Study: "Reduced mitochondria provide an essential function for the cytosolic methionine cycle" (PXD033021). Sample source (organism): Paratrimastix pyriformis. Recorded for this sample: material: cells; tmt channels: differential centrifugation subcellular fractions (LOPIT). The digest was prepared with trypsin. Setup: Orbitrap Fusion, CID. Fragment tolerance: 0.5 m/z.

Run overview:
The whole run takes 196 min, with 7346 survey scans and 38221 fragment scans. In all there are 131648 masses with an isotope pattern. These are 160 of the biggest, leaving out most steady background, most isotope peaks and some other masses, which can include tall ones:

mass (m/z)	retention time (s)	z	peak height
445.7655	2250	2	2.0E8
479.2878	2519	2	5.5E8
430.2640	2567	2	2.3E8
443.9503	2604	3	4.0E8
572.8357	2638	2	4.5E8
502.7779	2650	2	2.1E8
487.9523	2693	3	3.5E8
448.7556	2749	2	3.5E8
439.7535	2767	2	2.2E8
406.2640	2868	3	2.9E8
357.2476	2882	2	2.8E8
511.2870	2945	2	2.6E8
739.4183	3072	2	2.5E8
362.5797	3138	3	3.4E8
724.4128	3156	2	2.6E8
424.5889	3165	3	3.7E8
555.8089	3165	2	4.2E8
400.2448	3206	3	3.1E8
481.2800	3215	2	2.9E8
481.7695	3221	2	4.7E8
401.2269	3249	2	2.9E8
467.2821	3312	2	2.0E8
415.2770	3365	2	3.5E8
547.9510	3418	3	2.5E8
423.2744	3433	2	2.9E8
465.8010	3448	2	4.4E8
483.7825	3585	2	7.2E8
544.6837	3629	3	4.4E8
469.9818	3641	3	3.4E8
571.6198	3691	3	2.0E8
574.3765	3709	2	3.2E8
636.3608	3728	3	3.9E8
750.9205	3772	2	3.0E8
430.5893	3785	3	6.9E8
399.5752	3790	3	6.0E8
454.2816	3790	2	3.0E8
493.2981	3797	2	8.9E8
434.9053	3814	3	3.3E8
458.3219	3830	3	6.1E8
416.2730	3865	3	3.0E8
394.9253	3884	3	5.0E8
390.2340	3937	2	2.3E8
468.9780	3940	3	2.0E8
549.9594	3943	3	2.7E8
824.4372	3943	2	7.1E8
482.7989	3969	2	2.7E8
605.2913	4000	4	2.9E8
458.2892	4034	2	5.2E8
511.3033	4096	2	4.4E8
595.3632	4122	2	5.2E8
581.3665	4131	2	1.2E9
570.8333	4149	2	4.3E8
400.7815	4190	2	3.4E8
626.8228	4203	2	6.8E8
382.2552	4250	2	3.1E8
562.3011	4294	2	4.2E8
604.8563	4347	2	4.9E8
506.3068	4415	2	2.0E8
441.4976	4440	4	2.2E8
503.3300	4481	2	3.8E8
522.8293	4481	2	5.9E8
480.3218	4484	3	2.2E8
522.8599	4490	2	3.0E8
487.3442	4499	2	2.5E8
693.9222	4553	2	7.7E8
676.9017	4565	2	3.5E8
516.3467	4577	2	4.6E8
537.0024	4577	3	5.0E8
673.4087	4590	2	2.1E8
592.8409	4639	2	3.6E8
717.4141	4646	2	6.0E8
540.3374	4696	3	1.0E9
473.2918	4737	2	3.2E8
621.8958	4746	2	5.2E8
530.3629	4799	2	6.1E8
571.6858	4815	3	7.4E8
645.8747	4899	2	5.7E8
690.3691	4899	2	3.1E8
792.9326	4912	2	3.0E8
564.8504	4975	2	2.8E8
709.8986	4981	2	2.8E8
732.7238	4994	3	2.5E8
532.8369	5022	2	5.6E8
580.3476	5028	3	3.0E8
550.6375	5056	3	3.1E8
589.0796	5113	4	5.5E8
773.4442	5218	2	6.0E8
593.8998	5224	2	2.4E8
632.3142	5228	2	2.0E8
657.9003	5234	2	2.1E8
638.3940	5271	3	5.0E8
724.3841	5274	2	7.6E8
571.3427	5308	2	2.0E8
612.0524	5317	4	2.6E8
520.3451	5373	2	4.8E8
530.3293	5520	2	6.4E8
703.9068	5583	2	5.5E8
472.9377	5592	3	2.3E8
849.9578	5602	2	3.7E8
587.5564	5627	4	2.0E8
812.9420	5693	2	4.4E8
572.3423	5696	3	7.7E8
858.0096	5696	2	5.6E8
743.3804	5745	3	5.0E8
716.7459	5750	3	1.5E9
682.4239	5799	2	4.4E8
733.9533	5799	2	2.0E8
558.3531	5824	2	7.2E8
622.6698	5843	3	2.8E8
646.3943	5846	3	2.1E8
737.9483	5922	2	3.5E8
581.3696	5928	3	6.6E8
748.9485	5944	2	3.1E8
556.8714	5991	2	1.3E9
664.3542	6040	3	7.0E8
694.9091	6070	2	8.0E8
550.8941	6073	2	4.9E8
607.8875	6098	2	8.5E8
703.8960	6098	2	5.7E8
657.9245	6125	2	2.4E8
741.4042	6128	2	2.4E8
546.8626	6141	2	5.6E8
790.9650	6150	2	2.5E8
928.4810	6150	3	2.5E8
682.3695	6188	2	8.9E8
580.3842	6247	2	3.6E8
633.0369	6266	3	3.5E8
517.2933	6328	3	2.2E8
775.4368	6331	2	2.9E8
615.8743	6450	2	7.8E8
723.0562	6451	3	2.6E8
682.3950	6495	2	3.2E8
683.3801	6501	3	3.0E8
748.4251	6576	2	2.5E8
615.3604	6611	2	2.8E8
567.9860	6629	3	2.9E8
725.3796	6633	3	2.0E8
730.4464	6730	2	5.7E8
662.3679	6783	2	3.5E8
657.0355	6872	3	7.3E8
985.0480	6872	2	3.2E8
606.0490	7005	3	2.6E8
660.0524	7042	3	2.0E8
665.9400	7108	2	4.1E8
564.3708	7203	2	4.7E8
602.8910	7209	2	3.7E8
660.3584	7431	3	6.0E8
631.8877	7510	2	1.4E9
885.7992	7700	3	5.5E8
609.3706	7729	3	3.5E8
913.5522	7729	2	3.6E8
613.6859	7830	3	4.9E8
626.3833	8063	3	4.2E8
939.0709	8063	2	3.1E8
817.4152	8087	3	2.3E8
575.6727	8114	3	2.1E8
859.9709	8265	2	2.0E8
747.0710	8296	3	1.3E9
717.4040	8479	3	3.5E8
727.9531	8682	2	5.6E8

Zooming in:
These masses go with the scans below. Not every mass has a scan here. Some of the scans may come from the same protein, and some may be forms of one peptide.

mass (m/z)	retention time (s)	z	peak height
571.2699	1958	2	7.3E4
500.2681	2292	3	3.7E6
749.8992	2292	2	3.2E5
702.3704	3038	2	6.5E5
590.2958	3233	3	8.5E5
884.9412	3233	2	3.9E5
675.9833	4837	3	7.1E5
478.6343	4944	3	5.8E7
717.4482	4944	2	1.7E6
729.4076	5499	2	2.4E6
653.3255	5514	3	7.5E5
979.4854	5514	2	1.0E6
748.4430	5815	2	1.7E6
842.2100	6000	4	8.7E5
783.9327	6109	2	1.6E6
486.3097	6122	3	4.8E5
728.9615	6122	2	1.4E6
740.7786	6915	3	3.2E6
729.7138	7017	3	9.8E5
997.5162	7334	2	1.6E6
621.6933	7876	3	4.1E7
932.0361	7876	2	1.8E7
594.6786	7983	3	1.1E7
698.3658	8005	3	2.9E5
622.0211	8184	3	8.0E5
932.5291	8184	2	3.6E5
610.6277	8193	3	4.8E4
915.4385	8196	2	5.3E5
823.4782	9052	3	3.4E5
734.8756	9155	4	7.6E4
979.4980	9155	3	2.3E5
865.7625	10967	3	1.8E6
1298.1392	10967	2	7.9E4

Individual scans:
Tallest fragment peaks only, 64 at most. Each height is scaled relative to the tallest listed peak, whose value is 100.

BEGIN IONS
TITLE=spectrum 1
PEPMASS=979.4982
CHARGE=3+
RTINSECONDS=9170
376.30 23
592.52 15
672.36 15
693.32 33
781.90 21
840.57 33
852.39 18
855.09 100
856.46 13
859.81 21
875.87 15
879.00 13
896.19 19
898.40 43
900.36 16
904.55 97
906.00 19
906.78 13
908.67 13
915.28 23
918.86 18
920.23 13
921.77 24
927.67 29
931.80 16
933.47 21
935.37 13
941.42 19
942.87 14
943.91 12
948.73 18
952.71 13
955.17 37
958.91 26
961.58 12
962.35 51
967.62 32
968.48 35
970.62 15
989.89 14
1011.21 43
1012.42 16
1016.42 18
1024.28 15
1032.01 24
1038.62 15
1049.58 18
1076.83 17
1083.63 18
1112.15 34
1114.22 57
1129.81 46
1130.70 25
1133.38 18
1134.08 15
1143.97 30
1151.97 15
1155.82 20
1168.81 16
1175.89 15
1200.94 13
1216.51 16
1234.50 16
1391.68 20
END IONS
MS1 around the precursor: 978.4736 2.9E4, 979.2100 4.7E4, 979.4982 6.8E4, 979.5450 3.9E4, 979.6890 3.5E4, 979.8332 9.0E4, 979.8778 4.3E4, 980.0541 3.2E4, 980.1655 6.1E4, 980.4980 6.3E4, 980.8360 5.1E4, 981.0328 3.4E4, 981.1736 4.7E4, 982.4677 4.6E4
Best hit: (+229.16)-IEDVQGTTC(+57.02)LTNFVGMTFTTDK(+229.16) (90%)
Protein: Small ribosomal subunit protein eS1 (PAPYR_7899, A0ABQ9YMN6)
Explained peaks: 376.30 is y1, 592.52 is y3, 693.32 is y4, 840.57 is y5, 941.42 is y6, 1129.81 is y8, 852.39 is y13^2, 1175.89 is y19^2, 855.09 is b13^2, 904.55 is b14^2, 1130.70 is y8 iso1

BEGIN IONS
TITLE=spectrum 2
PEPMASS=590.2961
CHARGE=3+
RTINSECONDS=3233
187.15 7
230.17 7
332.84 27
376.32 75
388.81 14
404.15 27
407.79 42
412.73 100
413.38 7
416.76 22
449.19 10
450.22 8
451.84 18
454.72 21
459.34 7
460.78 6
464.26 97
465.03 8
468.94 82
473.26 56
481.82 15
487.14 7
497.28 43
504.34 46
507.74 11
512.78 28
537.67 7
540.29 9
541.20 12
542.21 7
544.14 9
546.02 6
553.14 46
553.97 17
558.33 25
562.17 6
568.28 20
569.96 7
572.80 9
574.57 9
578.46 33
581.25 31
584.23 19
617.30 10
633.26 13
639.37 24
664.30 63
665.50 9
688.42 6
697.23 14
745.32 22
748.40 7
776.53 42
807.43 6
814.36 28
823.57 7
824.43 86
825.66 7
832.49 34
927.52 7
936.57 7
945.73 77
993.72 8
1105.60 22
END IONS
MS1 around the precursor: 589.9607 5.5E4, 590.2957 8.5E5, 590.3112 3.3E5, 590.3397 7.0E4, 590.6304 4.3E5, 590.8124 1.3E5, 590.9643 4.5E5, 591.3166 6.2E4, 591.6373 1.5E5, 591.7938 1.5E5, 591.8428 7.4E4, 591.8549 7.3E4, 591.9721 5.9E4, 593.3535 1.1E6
Best hit: (+229.16)-SAGGDQSLC(+57.02)C(+57.02)QK(+229.16) (99%)
Protein: Uncharacterized protein (PAPYR_5478, A0ABQ8UHK7)
Explained peaks: 376.32 is y1, 504.34 is y2, 664.30 is y3, 332.84 is y3^2, 824.43 is y4, 412.73 is y4^2, 512.78 is y6^2, 617.30 is b5, 745.32 is b6, 832.49 is b7, 416.76 is b7^2, 945.73 is b8, 473.26 is b8^2, 1105.60 is b9, 553.14 is b9^2, 633.26 is b10^2, 697.23 is b11^2, 807.43 is y4-17, 814.36 is b7-18, 407.79 is b7-18^2, 927.52 is b8-18, 464.26 is b8-18^2, 688.42 is b11-18^2, 665.50 is y3 iso1

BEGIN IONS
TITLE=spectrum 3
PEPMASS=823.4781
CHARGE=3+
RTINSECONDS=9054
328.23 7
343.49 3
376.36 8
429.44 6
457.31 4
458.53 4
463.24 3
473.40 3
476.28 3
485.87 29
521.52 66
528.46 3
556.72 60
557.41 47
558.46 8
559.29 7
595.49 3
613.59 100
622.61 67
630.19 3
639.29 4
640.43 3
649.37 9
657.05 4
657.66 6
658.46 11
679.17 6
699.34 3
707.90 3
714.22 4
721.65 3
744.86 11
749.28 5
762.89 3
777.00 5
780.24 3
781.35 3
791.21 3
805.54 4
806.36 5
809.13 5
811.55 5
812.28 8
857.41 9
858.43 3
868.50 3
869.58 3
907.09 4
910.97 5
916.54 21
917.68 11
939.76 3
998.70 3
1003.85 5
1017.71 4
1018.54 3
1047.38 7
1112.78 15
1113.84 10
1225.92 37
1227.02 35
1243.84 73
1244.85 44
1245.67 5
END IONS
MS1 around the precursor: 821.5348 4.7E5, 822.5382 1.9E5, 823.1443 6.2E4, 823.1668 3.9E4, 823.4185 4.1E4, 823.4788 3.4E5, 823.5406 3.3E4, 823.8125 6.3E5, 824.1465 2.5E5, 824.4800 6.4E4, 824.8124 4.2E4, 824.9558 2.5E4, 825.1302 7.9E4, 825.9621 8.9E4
Best hit: (+229.16)-VAQTDLLAAIPETPAVWSK(+229.16) (99%)
Protein: Tyrosine-protein kinase ephrin type A/B receptor-like domain-containing protein (PAPYR_8490, A0ABQ8UAH5)
Explained peaks: 376.36 is y1, 649.37 is y3, 916.54 is y6, 1017.71 is y7, 1243.84 is y9, 622.61 is y9^2, 679.17 is y10^2, 528.46 is b3, 857.41 is b6, 485.87 is b7^2, 521.52 is b8^2, 1112.78 is b9, 556.72 is b9^2, 1225.92 is b10, 613.59 is b10^2, 777.00 is b13^2, 1003.85 is b17^2, 858.43 is b6 iso1, 917.68 is y6 iso1, 1018.54 is y7 iso1, 1113.84 is b9 iso1, 1227.02 is b10 iso1, 1244.85 is y9 iso1

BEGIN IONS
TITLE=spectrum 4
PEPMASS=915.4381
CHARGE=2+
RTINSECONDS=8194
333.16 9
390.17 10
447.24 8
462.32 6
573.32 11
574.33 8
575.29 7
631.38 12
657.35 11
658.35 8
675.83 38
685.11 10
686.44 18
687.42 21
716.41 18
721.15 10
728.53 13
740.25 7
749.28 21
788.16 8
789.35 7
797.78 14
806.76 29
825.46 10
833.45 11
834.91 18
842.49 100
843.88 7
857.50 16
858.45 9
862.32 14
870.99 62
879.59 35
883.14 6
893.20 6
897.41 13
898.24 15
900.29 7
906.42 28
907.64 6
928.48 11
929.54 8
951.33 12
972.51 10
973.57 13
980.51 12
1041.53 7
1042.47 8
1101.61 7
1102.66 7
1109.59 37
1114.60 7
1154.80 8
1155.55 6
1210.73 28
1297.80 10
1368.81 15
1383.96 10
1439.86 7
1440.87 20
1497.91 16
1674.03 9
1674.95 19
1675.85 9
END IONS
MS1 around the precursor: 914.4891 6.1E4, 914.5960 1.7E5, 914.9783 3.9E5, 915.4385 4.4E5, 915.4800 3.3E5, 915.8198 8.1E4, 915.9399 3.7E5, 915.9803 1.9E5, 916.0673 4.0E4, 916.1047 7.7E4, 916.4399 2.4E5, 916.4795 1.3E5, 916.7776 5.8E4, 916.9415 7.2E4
Best hit: (+229.16)-LMELYTETSAEDAGA (99%)
Protein: Small ribosomal subunit protein eS1 (PAPYR_7899, A0ABQ9YMN6)
Explained peaks: 333.16 is y4, 462.32 is y5, 721.15 is y8, 951.33 is y10, 1114.60 is y11, 716.41 is b4, 879.59 is b5, 980.51 is b6, 1109.59 is b7, 1210.73 is b8, 1297.80 is b9, 1368.81 is b10, 1497.91 is b11, 906.42 is precursor-18^2

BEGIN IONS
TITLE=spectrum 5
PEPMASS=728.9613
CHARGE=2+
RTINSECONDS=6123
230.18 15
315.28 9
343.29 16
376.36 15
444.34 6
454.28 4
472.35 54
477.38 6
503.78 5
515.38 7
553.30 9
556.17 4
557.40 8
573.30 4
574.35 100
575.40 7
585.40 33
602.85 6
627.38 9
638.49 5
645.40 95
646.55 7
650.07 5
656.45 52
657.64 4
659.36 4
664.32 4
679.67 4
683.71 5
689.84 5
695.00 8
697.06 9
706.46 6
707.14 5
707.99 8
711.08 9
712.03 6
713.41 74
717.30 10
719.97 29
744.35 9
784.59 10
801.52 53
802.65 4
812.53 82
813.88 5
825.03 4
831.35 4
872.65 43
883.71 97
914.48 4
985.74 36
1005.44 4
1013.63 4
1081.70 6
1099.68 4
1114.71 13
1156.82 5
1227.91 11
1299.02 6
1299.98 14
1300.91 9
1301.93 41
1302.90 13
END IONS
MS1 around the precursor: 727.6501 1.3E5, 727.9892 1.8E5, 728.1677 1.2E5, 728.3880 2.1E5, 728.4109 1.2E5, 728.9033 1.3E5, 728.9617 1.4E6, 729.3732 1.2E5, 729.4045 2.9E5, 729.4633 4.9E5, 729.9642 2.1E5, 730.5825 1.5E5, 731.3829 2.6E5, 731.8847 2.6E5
Best hit: (+229.16)-LELAGVAPTK(+229.16) (99%)
Protein: Uncharacterized protein (PAPYR_3076, A0ABQ8UTE6)
Explained peaks: 376.36 is y1, 477.38 is y2, 574.35 is y3, 645.40 is y4, 744.35 is y5, 801.52 is y6, 872.65 is y7, 985.74 is y8, 1114.71 is y9, 343.29 is b1, 472.35 is b2, 585.40 is b3, 656.45 is b4, 713.41 is b5, 812.53 is b6, 883.71 is b7, 1081.70 is b9, 627.38 is y4-18, 454.28 is b2-18, 638.49 is b4-18, 315.28 is a1, 444.34 is a2, 557.40 is a3 or y3-17, 784.59 is y6-17 or a6, 719.97 is precursor-18^2, 575.40 is y3 iso1, 646.55 is y4 iso1, 657.64 is b4 iso1, 802.65 is y6 iso1

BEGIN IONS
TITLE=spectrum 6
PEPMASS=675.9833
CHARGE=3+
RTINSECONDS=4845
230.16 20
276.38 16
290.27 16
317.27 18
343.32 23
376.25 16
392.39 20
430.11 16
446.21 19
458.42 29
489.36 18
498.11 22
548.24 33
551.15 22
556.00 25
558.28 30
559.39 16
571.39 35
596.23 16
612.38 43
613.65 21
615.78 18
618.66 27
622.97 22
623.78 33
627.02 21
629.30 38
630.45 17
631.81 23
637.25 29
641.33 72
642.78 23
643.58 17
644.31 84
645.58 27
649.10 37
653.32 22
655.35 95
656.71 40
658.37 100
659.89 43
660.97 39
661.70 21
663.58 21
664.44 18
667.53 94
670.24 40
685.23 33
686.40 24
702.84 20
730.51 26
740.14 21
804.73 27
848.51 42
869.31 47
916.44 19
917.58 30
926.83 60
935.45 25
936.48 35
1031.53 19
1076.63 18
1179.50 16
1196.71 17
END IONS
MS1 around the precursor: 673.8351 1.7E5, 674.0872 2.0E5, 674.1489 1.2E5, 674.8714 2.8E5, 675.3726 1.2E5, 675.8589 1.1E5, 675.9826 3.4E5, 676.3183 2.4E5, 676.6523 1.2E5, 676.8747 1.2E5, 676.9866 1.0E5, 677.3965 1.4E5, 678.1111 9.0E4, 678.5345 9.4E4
Best hit: (+229.16)-LGSAATADDFYHEEDR (99%)
Protein: Tyrosine-protein kinase ephrin type A/B receptor-like domain-containing protein (PAPYR_8490, A0ABQ8UAH5)
Explained peaks: 548.24 is y4, 685.23 is y5, 613.65 is y9^2, 649.10 is y10^2, 558.28 is b4, 629.30 is b5, 916.44 is b8, 1031.53 is b9, 740.14 is b12^2, 869.31 is b14^2, 926.83 is b15^2, 917.58 is b15-18^2, 343.32 is y5^2 or b1, 556.00 is y8^2 or y15-18^3, 670.24 is precursor-18^3, 630.45 is b5 iso1

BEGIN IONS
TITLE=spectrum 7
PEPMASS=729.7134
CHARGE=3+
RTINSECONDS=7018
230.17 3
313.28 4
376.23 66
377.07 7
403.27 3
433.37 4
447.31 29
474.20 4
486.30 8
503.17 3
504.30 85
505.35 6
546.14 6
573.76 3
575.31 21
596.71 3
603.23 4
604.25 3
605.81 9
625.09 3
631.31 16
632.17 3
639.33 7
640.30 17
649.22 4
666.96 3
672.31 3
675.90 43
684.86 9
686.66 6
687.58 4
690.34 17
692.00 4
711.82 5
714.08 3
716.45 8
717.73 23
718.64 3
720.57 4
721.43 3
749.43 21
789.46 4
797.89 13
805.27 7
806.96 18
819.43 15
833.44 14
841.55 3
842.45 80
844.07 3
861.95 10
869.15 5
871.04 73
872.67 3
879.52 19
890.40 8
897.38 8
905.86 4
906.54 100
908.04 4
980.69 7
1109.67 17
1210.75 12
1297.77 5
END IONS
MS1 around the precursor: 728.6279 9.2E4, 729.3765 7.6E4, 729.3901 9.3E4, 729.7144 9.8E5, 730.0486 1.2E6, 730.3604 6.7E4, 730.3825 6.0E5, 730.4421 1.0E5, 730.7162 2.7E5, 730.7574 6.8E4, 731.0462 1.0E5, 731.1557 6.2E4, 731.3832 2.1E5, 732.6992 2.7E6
Relative to scan 4, this peptide measures about 357.26 Da heavier. The peaks in common include scan 4's b4, b5, b7, b8 and b9. Moved by the same mass: that scan's y4 to 690.34 (y5 here), y5 to 819.43 (y6 here).
Best hit: (+229.16)-LMELYTETSAEDAGAK(+229.16) (99%)
Protein: Small ribosomal subunit protein eS1 (PAPYR_7899, A0ABQ9YMN6)
Explained peaks: 376.23 is y1, 447.31 is y2, 504.30 is y3, 690.34 is y5, 819.43 is y6, 890.40 is y7, 474.20 is b2, 603.23 is b3, 716.45 is b4, 879.52 is b5, 1109.67 is b7, 1210.75 is b8, 605.81 is b8^2, 1297.77 is b9, 684.86 is b10^2, 749.43 is b11^2, 806.96 is b12^2, 842.45 is b13^2, 871.04 is b14^2, 906.54 is b15^2, 486.30 is y3-18, 672.31 is y5-18, 640.30 is b9-18^2, 675.90 is b10-18^2, 797.89 is b12-18^2, 833.44 is b13-18^2, 861.95 is b14-18^2, 897.38 is b15-18^2, 575.31 is y4 or a3, 377.07 is y1 iso1, 505.35 is y3 iso1

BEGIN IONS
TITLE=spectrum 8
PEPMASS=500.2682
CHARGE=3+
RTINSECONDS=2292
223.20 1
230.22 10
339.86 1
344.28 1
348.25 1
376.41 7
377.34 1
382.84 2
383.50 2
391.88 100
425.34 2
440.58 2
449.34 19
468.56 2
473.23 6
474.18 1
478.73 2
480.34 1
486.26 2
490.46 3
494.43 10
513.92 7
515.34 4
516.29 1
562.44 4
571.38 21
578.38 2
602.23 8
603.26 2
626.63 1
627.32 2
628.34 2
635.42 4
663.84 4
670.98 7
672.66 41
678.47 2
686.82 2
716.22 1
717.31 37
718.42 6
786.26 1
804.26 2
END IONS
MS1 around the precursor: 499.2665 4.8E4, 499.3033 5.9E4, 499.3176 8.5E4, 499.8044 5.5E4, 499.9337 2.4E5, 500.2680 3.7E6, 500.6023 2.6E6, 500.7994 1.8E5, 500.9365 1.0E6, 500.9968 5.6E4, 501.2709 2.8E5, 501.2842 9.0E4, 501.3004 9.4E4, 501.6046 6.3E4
Best hit: (+229.16)-NEEDSYRK(+229.16) (99%)
Protein: Small ribosomal subunit protein eS1 (PAPYR_7899, A0ABQ9YMN6)
Explained peaks: 391.88 is y4^2, 449.34 is y5^2, 513.92 is y6^2, 578.38 is y7^2, 473.23 is b2, 602.23 is b3, 717.31 is b4, 804.26 is b5, 562.44 is b7^2, 515.34 is y2-17, 494.43 is precursor-18^3, 474.18 is b2 iso1, 516.29 is y2-17 iso1, 603.26 is b3 iso1, 718.42 is b4 iso1

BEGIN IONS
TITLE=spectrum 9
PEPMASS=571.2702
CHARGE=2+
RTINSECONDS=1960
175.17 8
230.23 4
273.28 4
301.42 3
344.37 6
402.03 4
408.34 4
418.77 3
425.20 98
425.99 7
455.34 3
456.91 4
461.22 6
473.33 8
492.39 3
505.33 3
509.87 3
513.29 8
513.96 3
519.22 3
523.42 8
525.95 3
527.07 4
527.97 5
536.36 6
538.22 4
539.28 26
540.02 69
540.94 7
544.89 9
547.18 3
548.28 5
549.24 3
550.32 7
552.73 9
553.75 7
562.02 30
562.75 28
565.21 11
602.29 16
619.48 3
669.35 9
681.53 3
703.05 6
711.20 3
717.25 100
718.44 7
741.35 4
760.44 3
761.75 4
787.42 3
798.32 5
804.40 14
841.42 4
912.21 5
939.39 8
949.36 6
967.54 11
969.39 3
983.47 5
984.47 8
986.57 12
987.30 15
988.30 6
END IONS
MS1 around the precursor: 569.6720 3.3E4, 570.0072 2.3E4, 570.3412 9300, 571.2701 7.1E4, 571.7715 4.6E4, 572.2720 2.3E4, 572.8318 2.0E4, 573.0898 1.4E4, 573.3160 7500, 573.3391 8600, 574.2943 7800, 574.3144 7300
Relative to scan 8, this peptide measures about 357.26 Da lighter. The peaks in common include scan 8's b2, b3, b4 and b5.
Best hit: (+229.16)-NEEDSYR (99%)
Protein: Small ribosomal subunit protein eS1 (PAPYR_7899, A0ABQ9YMN6)
Explained peaks: 175.17 is y1, 425.20 is y3, 669.35 is y5, 798.32 is y6, 344.37 is b1, 473.33 is b2, 602.29 is b3, 717.25 is b4, 804.40 is b5, 967.54 is b6, 455.34 is b2-18, 787.42 is b5-17, 949.36 is b6-18, 718.44 is b4 iso1

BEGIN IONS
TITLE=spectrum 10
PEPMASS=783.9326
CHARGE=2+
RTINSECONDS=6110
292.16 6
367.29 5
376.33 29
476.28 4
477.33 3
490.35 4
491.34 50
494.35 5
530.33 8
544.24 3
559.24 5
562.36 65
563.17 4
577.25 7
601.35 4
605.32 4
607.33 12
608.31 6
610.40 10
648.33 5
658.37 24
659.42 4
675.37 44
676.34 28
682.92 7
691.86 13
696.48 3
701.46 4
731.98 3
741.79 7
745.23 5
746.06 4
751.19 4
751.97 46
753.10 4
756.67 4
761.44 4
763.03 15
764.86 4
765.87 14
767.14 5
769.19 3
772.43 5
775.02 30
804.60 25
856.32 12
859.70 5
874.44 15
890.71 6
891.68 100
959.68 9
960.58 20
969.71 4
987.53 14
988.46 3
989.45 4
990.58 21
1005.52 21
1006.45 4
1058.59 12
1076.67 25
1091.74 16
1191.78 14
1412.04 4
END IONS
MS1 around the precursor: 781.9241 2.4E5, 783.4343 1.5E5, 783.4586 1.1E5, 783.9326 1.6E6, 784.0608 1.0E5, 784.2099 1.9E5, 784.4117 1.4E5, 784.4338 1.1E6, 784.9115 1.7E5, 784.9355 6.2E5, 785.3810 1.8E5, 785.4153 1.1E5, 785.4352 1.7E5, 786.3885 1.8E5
Best hit: ALYQTVSELADK(+229.16) (99%)
Protein: Uncharacterized protein (PAPYR_4028, A0ABQ8UL78)
Explained peaks: 376.33 is y1, 491.34 is y2, 562.36 is y3, 675.37 is y4, 804.60 is y5, 891.68 is y6, 990.58 is y7, 1091.74 is y8, 610.40 is y9^2, 691.86 is y10^2, 476.28 is b4, 577.25 is b5, 1005.52 is b9, 1076.67 is b10, 1191.78 is b11, 544.24 is y3-18, 559.24 is b5-18, 987.53 is b9-18, 1058.59 is b10-18, 648.33 is a6, 658.37 is b6-18 or y4-17, 874.44 is b8-18 or y6-17, 775.02 is precursor-18^2, 563.17 is y3 iso1, 1006.45 is b9 iso1

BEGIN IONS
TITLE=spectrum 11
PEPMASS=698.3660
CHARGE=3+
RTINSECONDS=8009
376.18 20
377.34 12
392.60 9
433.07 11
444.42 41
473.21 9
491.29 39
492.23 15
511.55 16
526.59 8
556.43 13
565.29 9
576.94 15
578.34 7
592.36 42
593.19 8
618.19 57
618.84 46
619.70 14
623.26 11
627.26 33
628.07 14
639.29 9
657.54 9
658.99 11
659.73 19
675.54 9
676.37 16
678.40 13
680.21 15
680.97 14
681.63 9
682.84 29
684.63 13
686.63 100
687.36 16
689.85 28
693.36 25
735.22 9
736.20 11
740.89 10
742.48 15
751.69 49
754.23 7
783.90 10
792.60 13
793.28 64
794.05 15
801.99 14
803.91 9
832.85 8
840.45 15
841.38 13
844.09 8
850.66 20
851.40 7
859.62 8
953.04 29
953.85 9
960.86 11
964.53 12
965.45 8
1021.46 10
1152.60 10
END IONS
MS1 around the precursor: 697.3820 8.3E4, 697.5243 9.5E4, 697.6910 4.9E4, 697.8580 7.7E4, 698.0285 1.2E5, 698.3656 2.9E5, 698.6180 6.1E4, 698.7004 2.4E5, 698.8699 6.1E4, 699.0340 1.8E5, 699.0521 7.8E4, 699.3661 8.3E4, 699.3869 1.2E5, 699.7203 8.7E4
Compared with scan 1, the neutral mass is about 843.40 Da lighter. Recurring here: that scan's y1, y3, y4 and y5.
Best hit: (+229.16)-C(+57.02)LTNFVGMTFTTDK(+229.16) (99%)
Protein: Small ribosomal subunit protein eS1 (PAPYR_7899, A0ABQ9YMN6)
Explained peaks: 376.18 is y1, 491.29 is y2, 592.36 is y3, 693.36 is y4, 840.45 is y5, 565.29 is y8^2, 964.53 is b6, 1021.46 is b7, 511.55 is b7^2, 1152.60 is b8, 576.94 is b8^2, 627.26 is b9^2, 751.69 is b11^2, 801.99 is b12^2, 859.62 is b13^2, 676.37 is y4-17, 618.19 is b9-18^2, 742.48 is b11-18^2, 492.23 is y2 iso1, 593.19 is y3 iso1, 965.45 is b6 iso1

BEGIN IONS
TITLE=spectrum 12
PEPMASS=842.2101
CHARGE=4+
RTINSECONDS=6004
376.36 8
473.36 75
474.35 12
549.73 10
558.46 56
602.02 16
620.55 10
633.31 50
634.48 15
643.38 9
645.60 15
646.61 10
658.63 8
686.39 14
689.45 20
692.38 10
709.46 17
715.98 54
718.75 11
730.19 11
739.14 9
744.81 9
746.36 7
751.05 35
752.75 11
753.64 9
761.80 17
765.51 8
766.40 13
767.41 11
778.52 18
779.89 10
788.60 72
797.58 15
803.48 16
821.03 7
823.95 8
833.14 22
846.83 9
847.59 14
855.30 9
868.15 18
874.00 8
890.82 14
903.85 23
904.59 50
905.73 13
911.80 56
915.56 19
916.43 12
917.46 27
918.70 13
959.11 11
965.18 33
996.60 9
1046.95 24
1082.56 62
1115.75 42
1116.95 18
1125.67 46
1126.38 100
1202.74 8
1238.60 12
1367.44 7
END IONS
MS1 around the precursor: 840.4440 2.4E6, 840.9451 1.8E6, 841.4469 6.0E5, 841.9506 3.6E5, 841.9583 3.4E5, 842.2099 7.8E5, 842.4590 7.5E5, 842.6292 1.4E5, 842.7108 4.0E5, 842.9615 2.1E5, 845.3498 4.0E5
Best hit: (+229.16)-VSMATPVPARPVASVNPSTASPQSGLC(+57.02)PK(+229.16) selected as M+1 (80%); (+229.16)-VSMATPVPARPVASVN(+0.98)PSTASPQSGLC(+57.02)PK(+229.16) (20%)
Protein: Uncharacterized protein (PAPYR_5478, A0ABQ8UHK7)
Explained peaks (best match): 376.36 is y1, 473.36 is y2, 633.31 is y3, 746.36 is y4, 803.48 is y5, 1115.75 is y8, 558.46 is y8^2, 1202.74 is y9, 602.02 is y9^2, 915.56 is b7, 620.55 is b10^2, 718.75 is b12^2, 797.58 is b14^2, 1046.95 is b19^2, 1082.56 is b20^2, 1125.67 is b21^2, 1238.60 is b23^2, 474.35 is y2 iso1, 634.48 is y3 iso1, 916.43 is b7 iso1

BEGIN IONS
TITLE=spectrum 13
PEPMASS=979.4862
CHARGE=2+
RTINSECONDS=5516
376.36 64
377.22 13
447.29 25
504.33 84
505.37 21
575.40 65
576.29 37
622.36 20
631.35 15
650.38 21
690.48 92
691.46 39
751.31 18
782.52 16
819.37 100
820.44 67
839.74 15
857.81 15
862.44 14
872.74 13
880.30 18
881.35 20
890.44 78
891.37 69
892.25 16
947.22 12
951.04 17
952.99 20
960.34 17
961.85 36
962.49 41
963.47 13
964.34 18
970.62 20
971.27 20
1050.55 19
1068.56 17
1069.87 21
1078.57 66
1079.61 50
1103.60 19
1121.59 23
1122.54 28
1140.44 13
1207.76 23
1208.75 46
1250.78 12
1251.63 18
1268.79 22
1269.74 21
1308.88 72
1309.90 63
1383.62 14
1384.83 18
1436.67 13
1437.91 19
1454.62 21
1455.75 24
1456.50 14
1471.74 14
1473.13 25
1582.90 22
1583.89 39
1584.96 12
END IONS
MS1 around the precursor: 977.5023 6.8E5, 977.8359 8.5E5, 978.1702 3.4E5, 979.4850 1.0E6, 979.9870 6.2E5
Relative to scan 7, the neutral mass is about 229.16 Da lighter. The peaks in common include that scan's y1, y2, y3, y5, y6 and y7. Moved by the same mass: scan 7's b5 to 650.38, b7 to 880.30, b9 to 1068.56.
Best hit: LMELYTETSAEDAGAK(+229.16) (99%)
Protein: Small ribosomal subunit protein eS1 (PAPYR_7899, A0ABQ9YMN6)
Explained peaks: 376.36 is y1, 447.29 is y2, 504.33 is y3, 575.40 is y4, 690.48 is y5, 819.37 is y6, 890.44 is y7, 1078.57 is y9, 1207.76 is y10, 1308.88 is y11, 1471.74 is y12, 650.38 is b5, 751.31 is b6, 880.30 is b7, 1068.56 is b9, 1268.79 is b11, 1383.62 is b12, 1454.62 is b13, 1582.90 is b15, 862.44 is b7-18, 1050.55 is b9-18, 1121.59 is b10-18, 1436.67 is b13-18, 622.36 is a5, 970.62 is precursor-18^2, 377.22 is y1 iso1, 505.37 is y3 iso1, 691.46 is y5 iso1, 820.44 is y6 iso1, 1079.61 is y9 iso1, 1269.74 is b11 iso1, 1309.90 is y11 iso1

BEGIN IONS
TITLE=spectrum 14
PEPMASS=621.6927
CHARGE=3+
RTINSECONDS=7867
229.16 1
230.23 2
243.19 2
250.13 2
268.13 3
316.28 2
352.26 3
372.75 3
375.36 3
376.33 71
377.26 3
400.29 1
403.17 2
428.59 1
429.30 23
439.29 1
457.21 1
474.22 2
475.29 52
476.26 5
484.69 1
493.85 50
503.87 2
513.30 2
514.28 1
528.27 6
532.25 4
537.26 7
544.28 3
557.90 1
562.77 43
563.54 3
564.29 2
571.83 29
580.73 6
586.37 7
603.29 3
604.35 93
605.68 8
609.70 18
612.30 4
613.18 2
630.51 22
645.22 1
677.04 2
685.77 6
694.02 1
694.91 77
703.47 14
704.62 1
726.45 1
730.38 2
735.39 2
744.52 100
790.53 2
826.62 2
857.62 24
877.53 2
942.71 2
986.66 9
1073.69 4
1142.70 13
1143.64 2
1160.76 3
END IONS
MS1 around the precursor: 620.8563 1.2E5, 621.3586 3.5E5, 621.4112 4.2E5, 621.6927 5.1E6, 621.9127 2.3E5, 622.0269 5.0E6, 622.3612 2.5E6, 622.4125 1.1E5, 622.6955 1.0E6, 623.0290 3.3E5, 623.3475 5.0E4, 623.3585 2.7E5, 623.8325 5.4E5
Best hit: (+229.16)-WQSLIESSVEVK(+229.16) (99%)
Protein: Small ribosomal subunit protein eS1 (PAPYR_7899, A0ABQ9YMN6)
Explained peaks: 376.33 is y1, 475.29 is y2, 604.35 is y3, 703.47 is y4, 352.26 is y4^2, 790.53 is y5, 503.87 is y7^2, 544.28 is b2, 857.62 is b5, 429.30 is b5^2, 986.66 is b6, 493.85 is b6^2, 1073.69 is b7, 537.26 is b7^2, 1160.76 is b8, 630.51 is b9^2, 694.91 is b10^2, 586.37 is y3-18, 1142.70 is b8-18, 571.83 is b8-18^2, 744.52 is b4 or b11^2, 377.26 is y1 iso1, 476.26 is y2 iso1, 704.62 is y4 iso1

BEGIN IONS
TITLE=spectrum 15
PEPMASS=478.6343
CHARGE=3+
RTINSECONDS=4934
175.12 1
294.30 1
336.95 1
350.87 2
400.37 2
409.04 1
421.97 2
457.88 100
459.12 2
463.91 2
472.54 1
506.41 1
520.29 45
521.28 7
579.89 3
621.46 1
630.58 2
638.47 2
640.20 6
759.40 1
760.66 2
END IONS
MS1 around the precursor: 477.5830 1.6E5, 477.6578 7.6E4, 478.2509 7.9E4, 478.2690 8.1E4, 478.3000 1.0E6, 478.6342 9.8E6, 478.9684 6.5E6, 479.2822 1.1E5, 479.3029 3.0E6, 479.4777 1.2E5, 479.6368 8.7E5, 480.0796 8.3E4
Best hit: (+229.16)-K(+229.16)IVDPFTR (99%)
Protein: Small ribosomal subunit protein eS1 (PAPYR_7899, A0ABQ9YMN6)
Explained peaks: 520.29 is y4, 400.37 is b3^2, 457.88 is b4^2, 579.89 is b6^2, 521.28 is y4 iso1

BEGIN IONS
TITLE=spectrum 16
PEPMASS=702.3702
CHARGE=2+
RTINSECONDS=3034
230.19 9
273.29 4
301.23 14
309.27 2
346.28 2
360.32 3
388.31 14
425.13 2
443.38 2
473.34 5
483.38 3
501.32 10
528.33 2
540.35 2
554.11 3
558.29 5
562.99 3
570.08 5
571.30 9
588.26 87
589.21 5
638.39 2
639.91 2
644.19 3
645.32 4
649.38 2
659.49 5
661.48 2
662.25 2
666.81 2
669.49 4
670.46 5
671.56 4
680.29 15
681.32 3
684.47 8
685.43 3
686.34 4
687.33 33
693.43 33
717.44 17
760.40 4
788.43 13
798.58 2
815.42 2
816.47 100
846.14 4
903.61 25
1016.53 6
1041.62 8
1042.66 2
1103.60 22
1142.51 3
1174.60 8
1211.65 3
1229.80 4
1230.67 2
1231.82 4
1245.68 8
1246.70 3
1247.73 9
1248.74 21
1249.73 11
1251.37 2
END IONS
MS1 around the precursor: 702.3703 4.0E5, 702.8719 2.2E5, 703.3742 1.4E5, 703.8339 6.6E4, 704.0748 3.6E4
Best hit: (+229.16)-ASLGEEPQTSR (99%)
Protein: Microfibrillar-associated protein 1 (PAPYR_4152, A0ABQ8UKL8)
Explained peaks: 588.26 is y5, 717.44 is y6, 903.61 is y8, 1016.53 is y9, 1103.60 is y10, 301.23 is b1, 388.31 is b2, 501.32 is b3, 558.29 is b4, 687.33 is b5, 816.47 is b6, 1041.62 is b8, 1142.51 is b9, 1229.80 is b10, 346.28 is y3-17, 571.30 is y5-17, 483.38 is b3-18, 540.35 is b4-18, 669.49 is b5-18, 798.58 is b6-18, 1211.65 is b10-18, 273.29 is a1, 360.32 is a2, 659.49 is a5, 788.43 is a6, 693.43 is precursor-18^2, 589.21 is y5 iso1, 1042.66 is b8 iso1, 1230.67 is b10 iso1

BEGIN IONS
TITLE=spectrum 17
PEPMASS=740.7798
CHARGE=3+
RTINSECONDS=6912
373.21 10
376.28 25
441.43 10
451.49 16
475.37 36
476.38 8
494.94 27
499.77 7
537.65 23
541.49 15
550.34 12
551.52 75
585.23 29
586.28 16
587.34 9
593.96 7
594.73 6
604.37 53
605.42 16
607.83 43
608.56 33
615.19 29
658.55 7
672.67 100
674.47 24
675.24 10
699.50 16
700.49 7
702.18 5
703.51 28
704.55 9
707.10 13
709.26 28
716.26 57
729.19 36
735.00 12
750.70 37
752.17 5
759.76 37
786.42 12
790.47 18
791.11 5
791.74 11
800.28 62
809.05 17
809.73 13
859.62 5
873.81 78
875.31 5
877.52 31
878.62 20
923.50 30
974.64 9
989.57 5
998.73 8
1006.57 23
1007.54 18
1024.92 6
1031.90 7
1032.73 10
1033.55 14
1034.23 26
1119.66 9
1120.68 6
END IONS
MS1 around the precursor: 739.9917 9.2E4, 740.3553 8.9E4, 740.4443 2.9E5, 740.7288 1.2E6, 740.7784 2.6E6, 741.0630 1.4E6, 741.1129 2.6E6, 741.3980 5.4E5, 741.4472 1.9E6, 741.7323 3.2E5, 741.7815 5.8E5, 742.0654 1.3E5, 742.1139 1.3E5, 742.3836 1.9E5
Compared with scan 14, the neutral mass is about 357.26 Da heavier. Recurring here: scan 14's y1, y2, y3, y4 and y5. Shifted by that mass, divided by the ion's charge: scan 14's b5^2 to 607.83 (b6^2 here), b6^2 to 672.67 (b7^2 here), b7^2 to 716.26 (b8^2 here), b10^2 to 873.81 (b11^2 here).
Best hit: (+229.16)-K(+229.16)WQSLIESSVEVK(+229.16) (99%)
Protein: Small ribosomal subunit protein eS1 (PAPYR_7899, A0ABQ9YMN6)
Explained peaks: 376.28 is y1, 475.37 is y2, 604.37 is y3, 703.51 is y4, 790.47 is y5, 877.52 is y6, 1006.57 is y7, 1119.66 is y8, 451.49 is b3^2, 551.52 is b5^2, 607.83 is b6^2, 672.67 is b7^2, 716.26 is b8^2, 759.76 is b9^2, 873.81 is b11^2, 923.50 is b12^2, 989.57 is y7-17, 707.10 is b8-18^2, 494.94 is b4^2 or y7-18^2, 735.00 is precursor-18^3, 476.38 is y2 iso1, 605.42 is y3 iso1, 704.55 is y4 iso1, 878.62 is y6 iso1, 1007.54 is y7 iso1, 1120.68 is y8 iso1

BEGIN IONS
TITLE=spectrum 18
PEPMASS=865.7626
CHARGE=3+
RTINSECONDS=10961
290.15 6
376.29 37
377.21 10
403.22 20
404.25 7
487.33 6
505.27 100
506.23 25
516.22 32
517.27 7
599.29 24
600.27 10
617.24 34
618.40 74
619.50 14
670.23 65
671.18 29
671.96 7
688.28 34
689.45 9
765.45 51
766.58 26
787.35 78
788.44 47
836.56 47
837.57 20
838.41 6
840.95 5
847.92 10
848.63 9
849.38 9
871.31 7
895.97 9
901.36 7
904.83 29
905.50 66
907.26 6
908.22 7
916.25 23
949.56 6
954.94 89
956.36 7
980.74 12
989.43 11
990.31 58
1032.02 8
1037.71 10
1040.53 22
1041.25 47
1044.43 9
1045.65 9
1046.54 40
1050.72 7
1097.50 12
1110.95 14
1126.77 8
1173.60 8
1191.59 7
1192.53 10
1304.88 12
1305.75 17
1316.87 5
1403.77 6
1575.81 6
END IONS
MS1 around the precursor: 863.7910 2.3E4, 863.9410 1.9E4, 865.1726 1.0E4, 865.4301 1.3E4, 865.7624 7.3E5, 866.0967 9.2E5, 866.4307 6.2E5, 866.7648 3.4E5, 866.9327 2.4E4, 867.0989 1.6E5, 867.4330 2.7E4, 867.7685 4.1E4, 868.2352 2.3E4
Best hit: (+42.01)-AC(+57.02)EITAVNDDLDDATIAFIEK(+229.16) (99%)
Protein: a variant or close relative of Uncharacterized protein (PAPYR_5478, A0ABQ8UHK7)
Explained peaks: 376.29 is y1, 505.27 is y2, 618.40 is y3, 765.45 is y4, 836.56 is y5, 949.56 is y6, 1050.72 is y7, 847.92 is y13^2, 904.83 is y14^2, 954.94 is y15^2, 990.31 is y16^2, 1040.53 is y17^2, 1097.50 is y18^2, 403.22 is b3, 516.22 is b4, 617.24 is b5, 688.28 is b6, 787.35 is b7, 901.36 is b8, 916.25 is b17^2, 989.43 is b18^2, 1110.95 is b20^2, 487.33 is y2-18, 895.97 is y14-18^2, 599.29 is b5-18, 670.23 is b6-18, 871.31 is b16-18^2, 1032.02 is y17-17^2 or y17-18^2, 377.21 is y1 iso1, 404.25 is b3 iso1, 506.23 is y2 iso1, 517.27 is b4 iso1, 600.27 is b5-18 iso1, 619.50 is y3 iso1, 671.18 is b6-18 iso1, 689.45 is b6 iso1, 766.58 is y4 iso1, 788.44 is b7 iso1, 837.57 is y5 iso1

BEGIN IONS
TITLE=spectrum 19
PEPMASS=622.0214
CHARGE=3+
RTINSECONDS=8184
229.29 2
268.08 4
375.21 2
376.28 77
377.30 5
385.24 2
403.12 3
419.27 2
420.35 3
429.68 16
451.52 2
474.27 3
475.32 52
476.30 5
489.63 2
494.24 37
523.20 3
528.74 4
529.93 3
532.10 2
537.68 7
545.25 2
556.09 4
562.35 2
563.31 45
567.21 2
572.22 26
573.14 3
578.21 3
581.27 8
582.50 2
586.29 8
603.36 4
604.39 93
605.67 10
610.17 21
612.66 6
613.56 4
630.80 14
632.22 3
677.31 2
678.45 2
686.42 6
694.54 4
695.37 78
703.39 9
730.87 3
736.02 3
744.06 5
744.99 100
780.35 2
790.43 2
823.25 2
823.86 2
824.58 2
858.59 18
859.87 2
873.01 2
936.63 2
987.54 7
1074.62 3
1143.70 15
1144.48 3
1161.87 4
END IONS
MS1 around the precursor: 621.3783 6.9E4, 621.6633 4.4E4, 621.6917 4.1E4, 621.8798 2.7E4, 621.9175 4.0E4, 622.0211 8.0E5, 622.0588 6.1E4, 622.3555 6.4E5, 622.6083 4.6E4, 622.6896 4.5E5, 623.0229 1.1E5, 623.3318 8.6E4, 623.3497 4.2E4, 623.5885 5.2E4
Against scan 14, the neutral mass is about 0.99 Da heavier. Recurring here: scan 14's b6^2, b9^2, b10^2, y1, y2, y3, y4 and y5.
Best hit: (+229.16)-WQ(+0.98)SLIESSVEVK(+229.16) (95%)
Protein: Small ribosomal subunit protein eS1 (PAPYR_7899, A0ABQ9YMN6)
Explained peaks: 376.28 is y1, 475.32 is y2, 604.39 is y3, 703.39 is y4, 790.43 is y5, 545.25 is b2, 632.22 is b3, 858.59 is b5, 429.68 is b5^2, 987.54 is b6, 494.24 is b6^2, 1074.62 is b7, 581.27 is b8^2, 630.80 is b9^2, 695.37 is b10^2, 744.99 is b11^2, 586.29 is y3-18, 528.74 is b7-18^2, 572.22 is b8-18^2, 736.02 is b11-18^2, 377.30 is y1 iso1, 476.30 is y2 iso1

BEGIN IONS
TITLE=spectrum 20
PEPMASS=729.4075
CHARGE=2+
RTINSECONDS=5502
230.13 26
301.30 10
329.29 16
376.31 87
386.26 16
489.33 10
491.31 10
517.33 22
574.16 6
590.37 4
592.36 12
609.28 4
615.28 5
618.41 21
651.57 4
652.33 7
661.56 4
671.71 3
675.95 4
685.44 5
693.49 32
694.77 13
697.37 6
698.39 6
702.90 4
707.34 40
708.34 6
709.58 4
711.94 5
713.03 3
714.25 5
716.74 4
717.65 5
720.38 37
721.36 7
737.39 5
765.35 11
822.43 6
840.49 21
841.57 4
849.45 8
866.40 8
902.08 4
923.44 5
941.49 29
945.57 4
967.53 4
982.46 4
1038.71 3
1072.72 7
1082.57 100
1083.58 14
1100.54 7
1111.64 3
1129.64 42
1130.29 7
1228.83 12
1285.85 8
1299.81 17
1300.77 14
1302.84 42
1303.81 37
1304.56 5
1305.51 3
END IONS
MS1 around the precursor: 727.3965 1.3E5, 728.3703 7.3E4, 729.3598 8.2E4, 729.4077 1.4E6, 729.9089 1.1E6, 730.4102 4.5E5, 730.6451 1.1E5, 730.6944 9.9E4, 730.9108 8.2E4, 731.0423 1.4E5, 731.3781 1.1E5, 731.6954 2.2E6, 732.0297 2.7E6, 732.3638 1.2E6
Against scan 11, this peptide measures about 635.28 Da lighter. Shared peaks include scan 11's y1, y2, y3, y4 and y5. Shifted by that mass: that scan's b6 to 329.29 (b1 here), b7 to 386.26 (b2 here), b8 to 517.33 (b3 here).
Best hit: (+229.16)-VGMTFTTDK(+229.16) (99%)
Protein: Small ribosomal subunit protein eS1 (PAPYR_7899, A0ABQ9YMN6)
Explained peaks: 376.31 is y1, 491.31 is y2, 592.36 is y3, 693.49 is y4, 840.49 is y5, 941.49 is y6, 1072.72 is y7, 1129.64 is y8, 329.29 is b1, 386.26 is b2, 517.33 is b3, 618.41 is b4, 765.35 is b5, 866.40 is b6, 967.53 is b7, 1082.57 is b8, 822.43 is y5-18, 923.44 is y6-18, 1111.64 is y8-18, 849.45 is b6-17, 301.30 is a1, 489.33 is a3, 590.37 is a4, 720.38 is precursor-18^2, 841.57 is y5 iso1, 1083.58 is b8 iso1

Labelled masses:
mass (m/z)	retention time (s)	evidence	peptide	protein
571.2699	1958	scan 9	(+229.16)-NEEDSYR	Small ribosomal subunit protein eS1 (A0ABQ9YMN6)
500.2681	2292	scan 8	(+229.16)-NEEDSYRK(+229.16)	Small ribosomal subunit protein eS1 (A0ABQ9YMN6)
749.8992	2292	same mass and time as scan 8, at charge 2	(+229.16)-NEEDSYRK(+229.16)	Small ribosomal subunit protein eS1 (A0ABQ9YMN6)
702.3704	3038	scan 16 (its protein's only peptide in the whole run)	(+229.16)-ASLGEEPQTSR	Microfibrillar-associated protein 1 (A0ABQ8UKL8) (rests on one peptide)
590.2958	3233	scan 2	(+229.16)-SAGGDQSLC(+57.02)C(+57.02)QK(+229.16)	Uncharacterized protein (A0ABQ8UHK7)
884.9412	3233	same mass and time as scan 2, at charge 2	(+229.16)-SAGGDQSLC(+57.02)C(+57.02)QK(+229.16)	Uncharacterized protein (A0ABQ8UHK7)
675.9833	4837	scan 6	(+229.16)-LGSAATADDFYHEEDR	Tyrosine-protein kinase ephrin type A/B receptor-like domain-containing protein (A0ABQ8UAH5)
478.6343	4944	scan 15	(+229.16)-K(+229.16)IVDPFTR	Small ribosomal subunit protein eS1 (A0ABQ9YMN6)
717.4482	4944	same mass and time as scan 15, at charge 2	(+229.16)-K(+229.16)IVDPFTR	Small ribosomal subunit protein eS1 (A0ABQ9YMN6)
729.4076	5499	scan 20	(+229.16)-VGMTFTTDK(+229.16)	Small ribosomal subunit protein eS1 (A0ABQ9YMN6)
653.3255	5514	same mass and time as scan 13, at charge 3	LMELYTETSAEDAGAK(+229.16)	Small ribosomal subunit protein eS1 (A0ABQ9YMN6)
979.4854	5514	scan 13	LMELYTETSAEDAGAK(+229.16)	Small ribosomal subunit protein eS1 (A0ABQ9YMN6)
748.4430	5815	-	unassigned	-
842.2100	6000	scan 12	(+229.16)-VSMATPVPARPVASVNPSTASPQSGLC(+57.02)PK(+229.16) selected as M+1 (uncertain)	Uncharacterized protein (A0ABQ8UHK7)
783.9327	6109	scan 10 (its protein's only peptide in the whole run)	ALYQTVSELADK(+229.16)	Uncharacterized protein (A0ABQ8UL78) (rests on one peptide)
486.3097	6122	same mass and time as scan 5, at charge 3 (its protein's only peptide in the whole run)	(+229.16)-LELAGVAPTK(+229.16)	Uncharacterized protein (A0ABQ8UTE6) (rests on one peptide)
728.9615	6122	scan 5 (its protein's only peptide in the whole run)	(+229.16)-LELAGVAPTK(+229.16)	Uncharacterized protein (A0ABQ8UTE6) (rests on one peptide)
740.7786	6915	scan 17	(+229.16)-K(+229.16)WQSLIESSVEVK(+229.16)	Small ribosomal subunit protein eS1 (A0ABQ9YMN6)
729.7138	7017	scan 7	(+229.16)-LMELYTETSAEDAGAK(+229.16)	Small ribosomal subunit protein eS1 (A0ABQ9YMN6)
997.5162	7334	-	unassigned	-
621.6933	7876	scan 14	(+229.16)-WQSLIESSVEVK(+229.16)	Small ribosomal subunit protein eS1 (A0ABQ9YMN6)
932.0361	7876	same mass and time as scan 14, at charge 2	(+229.16)-WQSLIESSVEVK(+229.16)	Small ribosomal subunit protein eS1 (A0ABQ9YMN6)
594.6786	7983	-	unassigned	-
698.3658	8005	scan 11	(+229.16)-C(+57.02)LTNFVGMTFTTDK(+229.16)	Small ribosomal subunit protein eS1 (A0ABQ9YMN6)
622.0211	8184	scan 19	(+229.16)-WQ(+0.98)SLIESSVEVK(+229.16)	Small ribosomal subunit protein eS1 (A0ABQ9YMN6)
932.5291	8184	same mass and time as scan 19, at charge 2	(+229.16)-WQ(+0.98)SLIESSVEVK(+229.16)	Small ribosomal subunit protein eS1 (A0ABQ9YMN6)
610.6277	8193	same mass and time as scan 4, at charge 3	(+229.16)-LMELYTETSAEDAGA	Small ribosomal subunit protein eS1 (A0ABQ9YMN6)
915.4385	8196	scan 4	(+229.16)-LMELYTETSAEDAGA	Small ribosomal subunit protein eS1 (A0ABQ9YMN6)
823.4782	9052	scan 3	(+229.16)-VAQTDLLAAIPETPAVWSK(+229.16)	Tyrosine-protein kinase ephrin type A/B receptor-like domain-containing protein (A0ABQ8UAH5)
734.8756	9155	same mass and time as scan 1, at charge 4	(+229.16)-IEDVQGTTC(+57.02)LTNFVGMTFTTDK(+229.16)	Small ribosomal subunit protein eS1 (A0ABQ9YMN6)
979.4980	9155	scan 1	(+229.16)-IEDVQGTTC(+57.02)LTNFVGMTFTTDK(+229.16)	Small ribosomal subunit protein eS1 (A0ABQ9YMN6)
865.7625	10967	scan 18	(+42.01)-AC(+57.02)EITAVNDDLDDATIAFIEK(+229.16)	a variant or close relative of Uncharacterized protein (A0ABQ8UHK7)
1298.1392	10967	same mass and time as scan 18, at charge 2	(+42.01)-AC(+57.02)EITAVNDDLDDATIAFIEK(+229.16)	a variant or close relative of Uncharacterized protein (A0ABQ8UHK7)

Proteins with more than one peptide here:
- Scans 1, 4, 7, 8, 9, 11, 13, 14, 15, 17, 19 and 20: 10 peptides of Small ribosomal subunit protein eS1 (PAPYR_7899, A0ABQ9YMN6). These scans cover residues 20-27, 77-84, 89-110, 117-129 and 229-244 of its 265 residues.
- Scans 2, 12 and 18: 3 peptides of Uncharacterized protein (PAPYR_5478, A0ABQ8UHK7) or of its close relatives.
- Scans 3 and 6: 2 peptides of Tyrosine-protein kinase ephrin type A/B receptor-like domain-containing protein (PAPYR_8490, A0ABQ8UAH5). These scans cover residues 1072-1087 and 1169-1187 of its 1198 residues.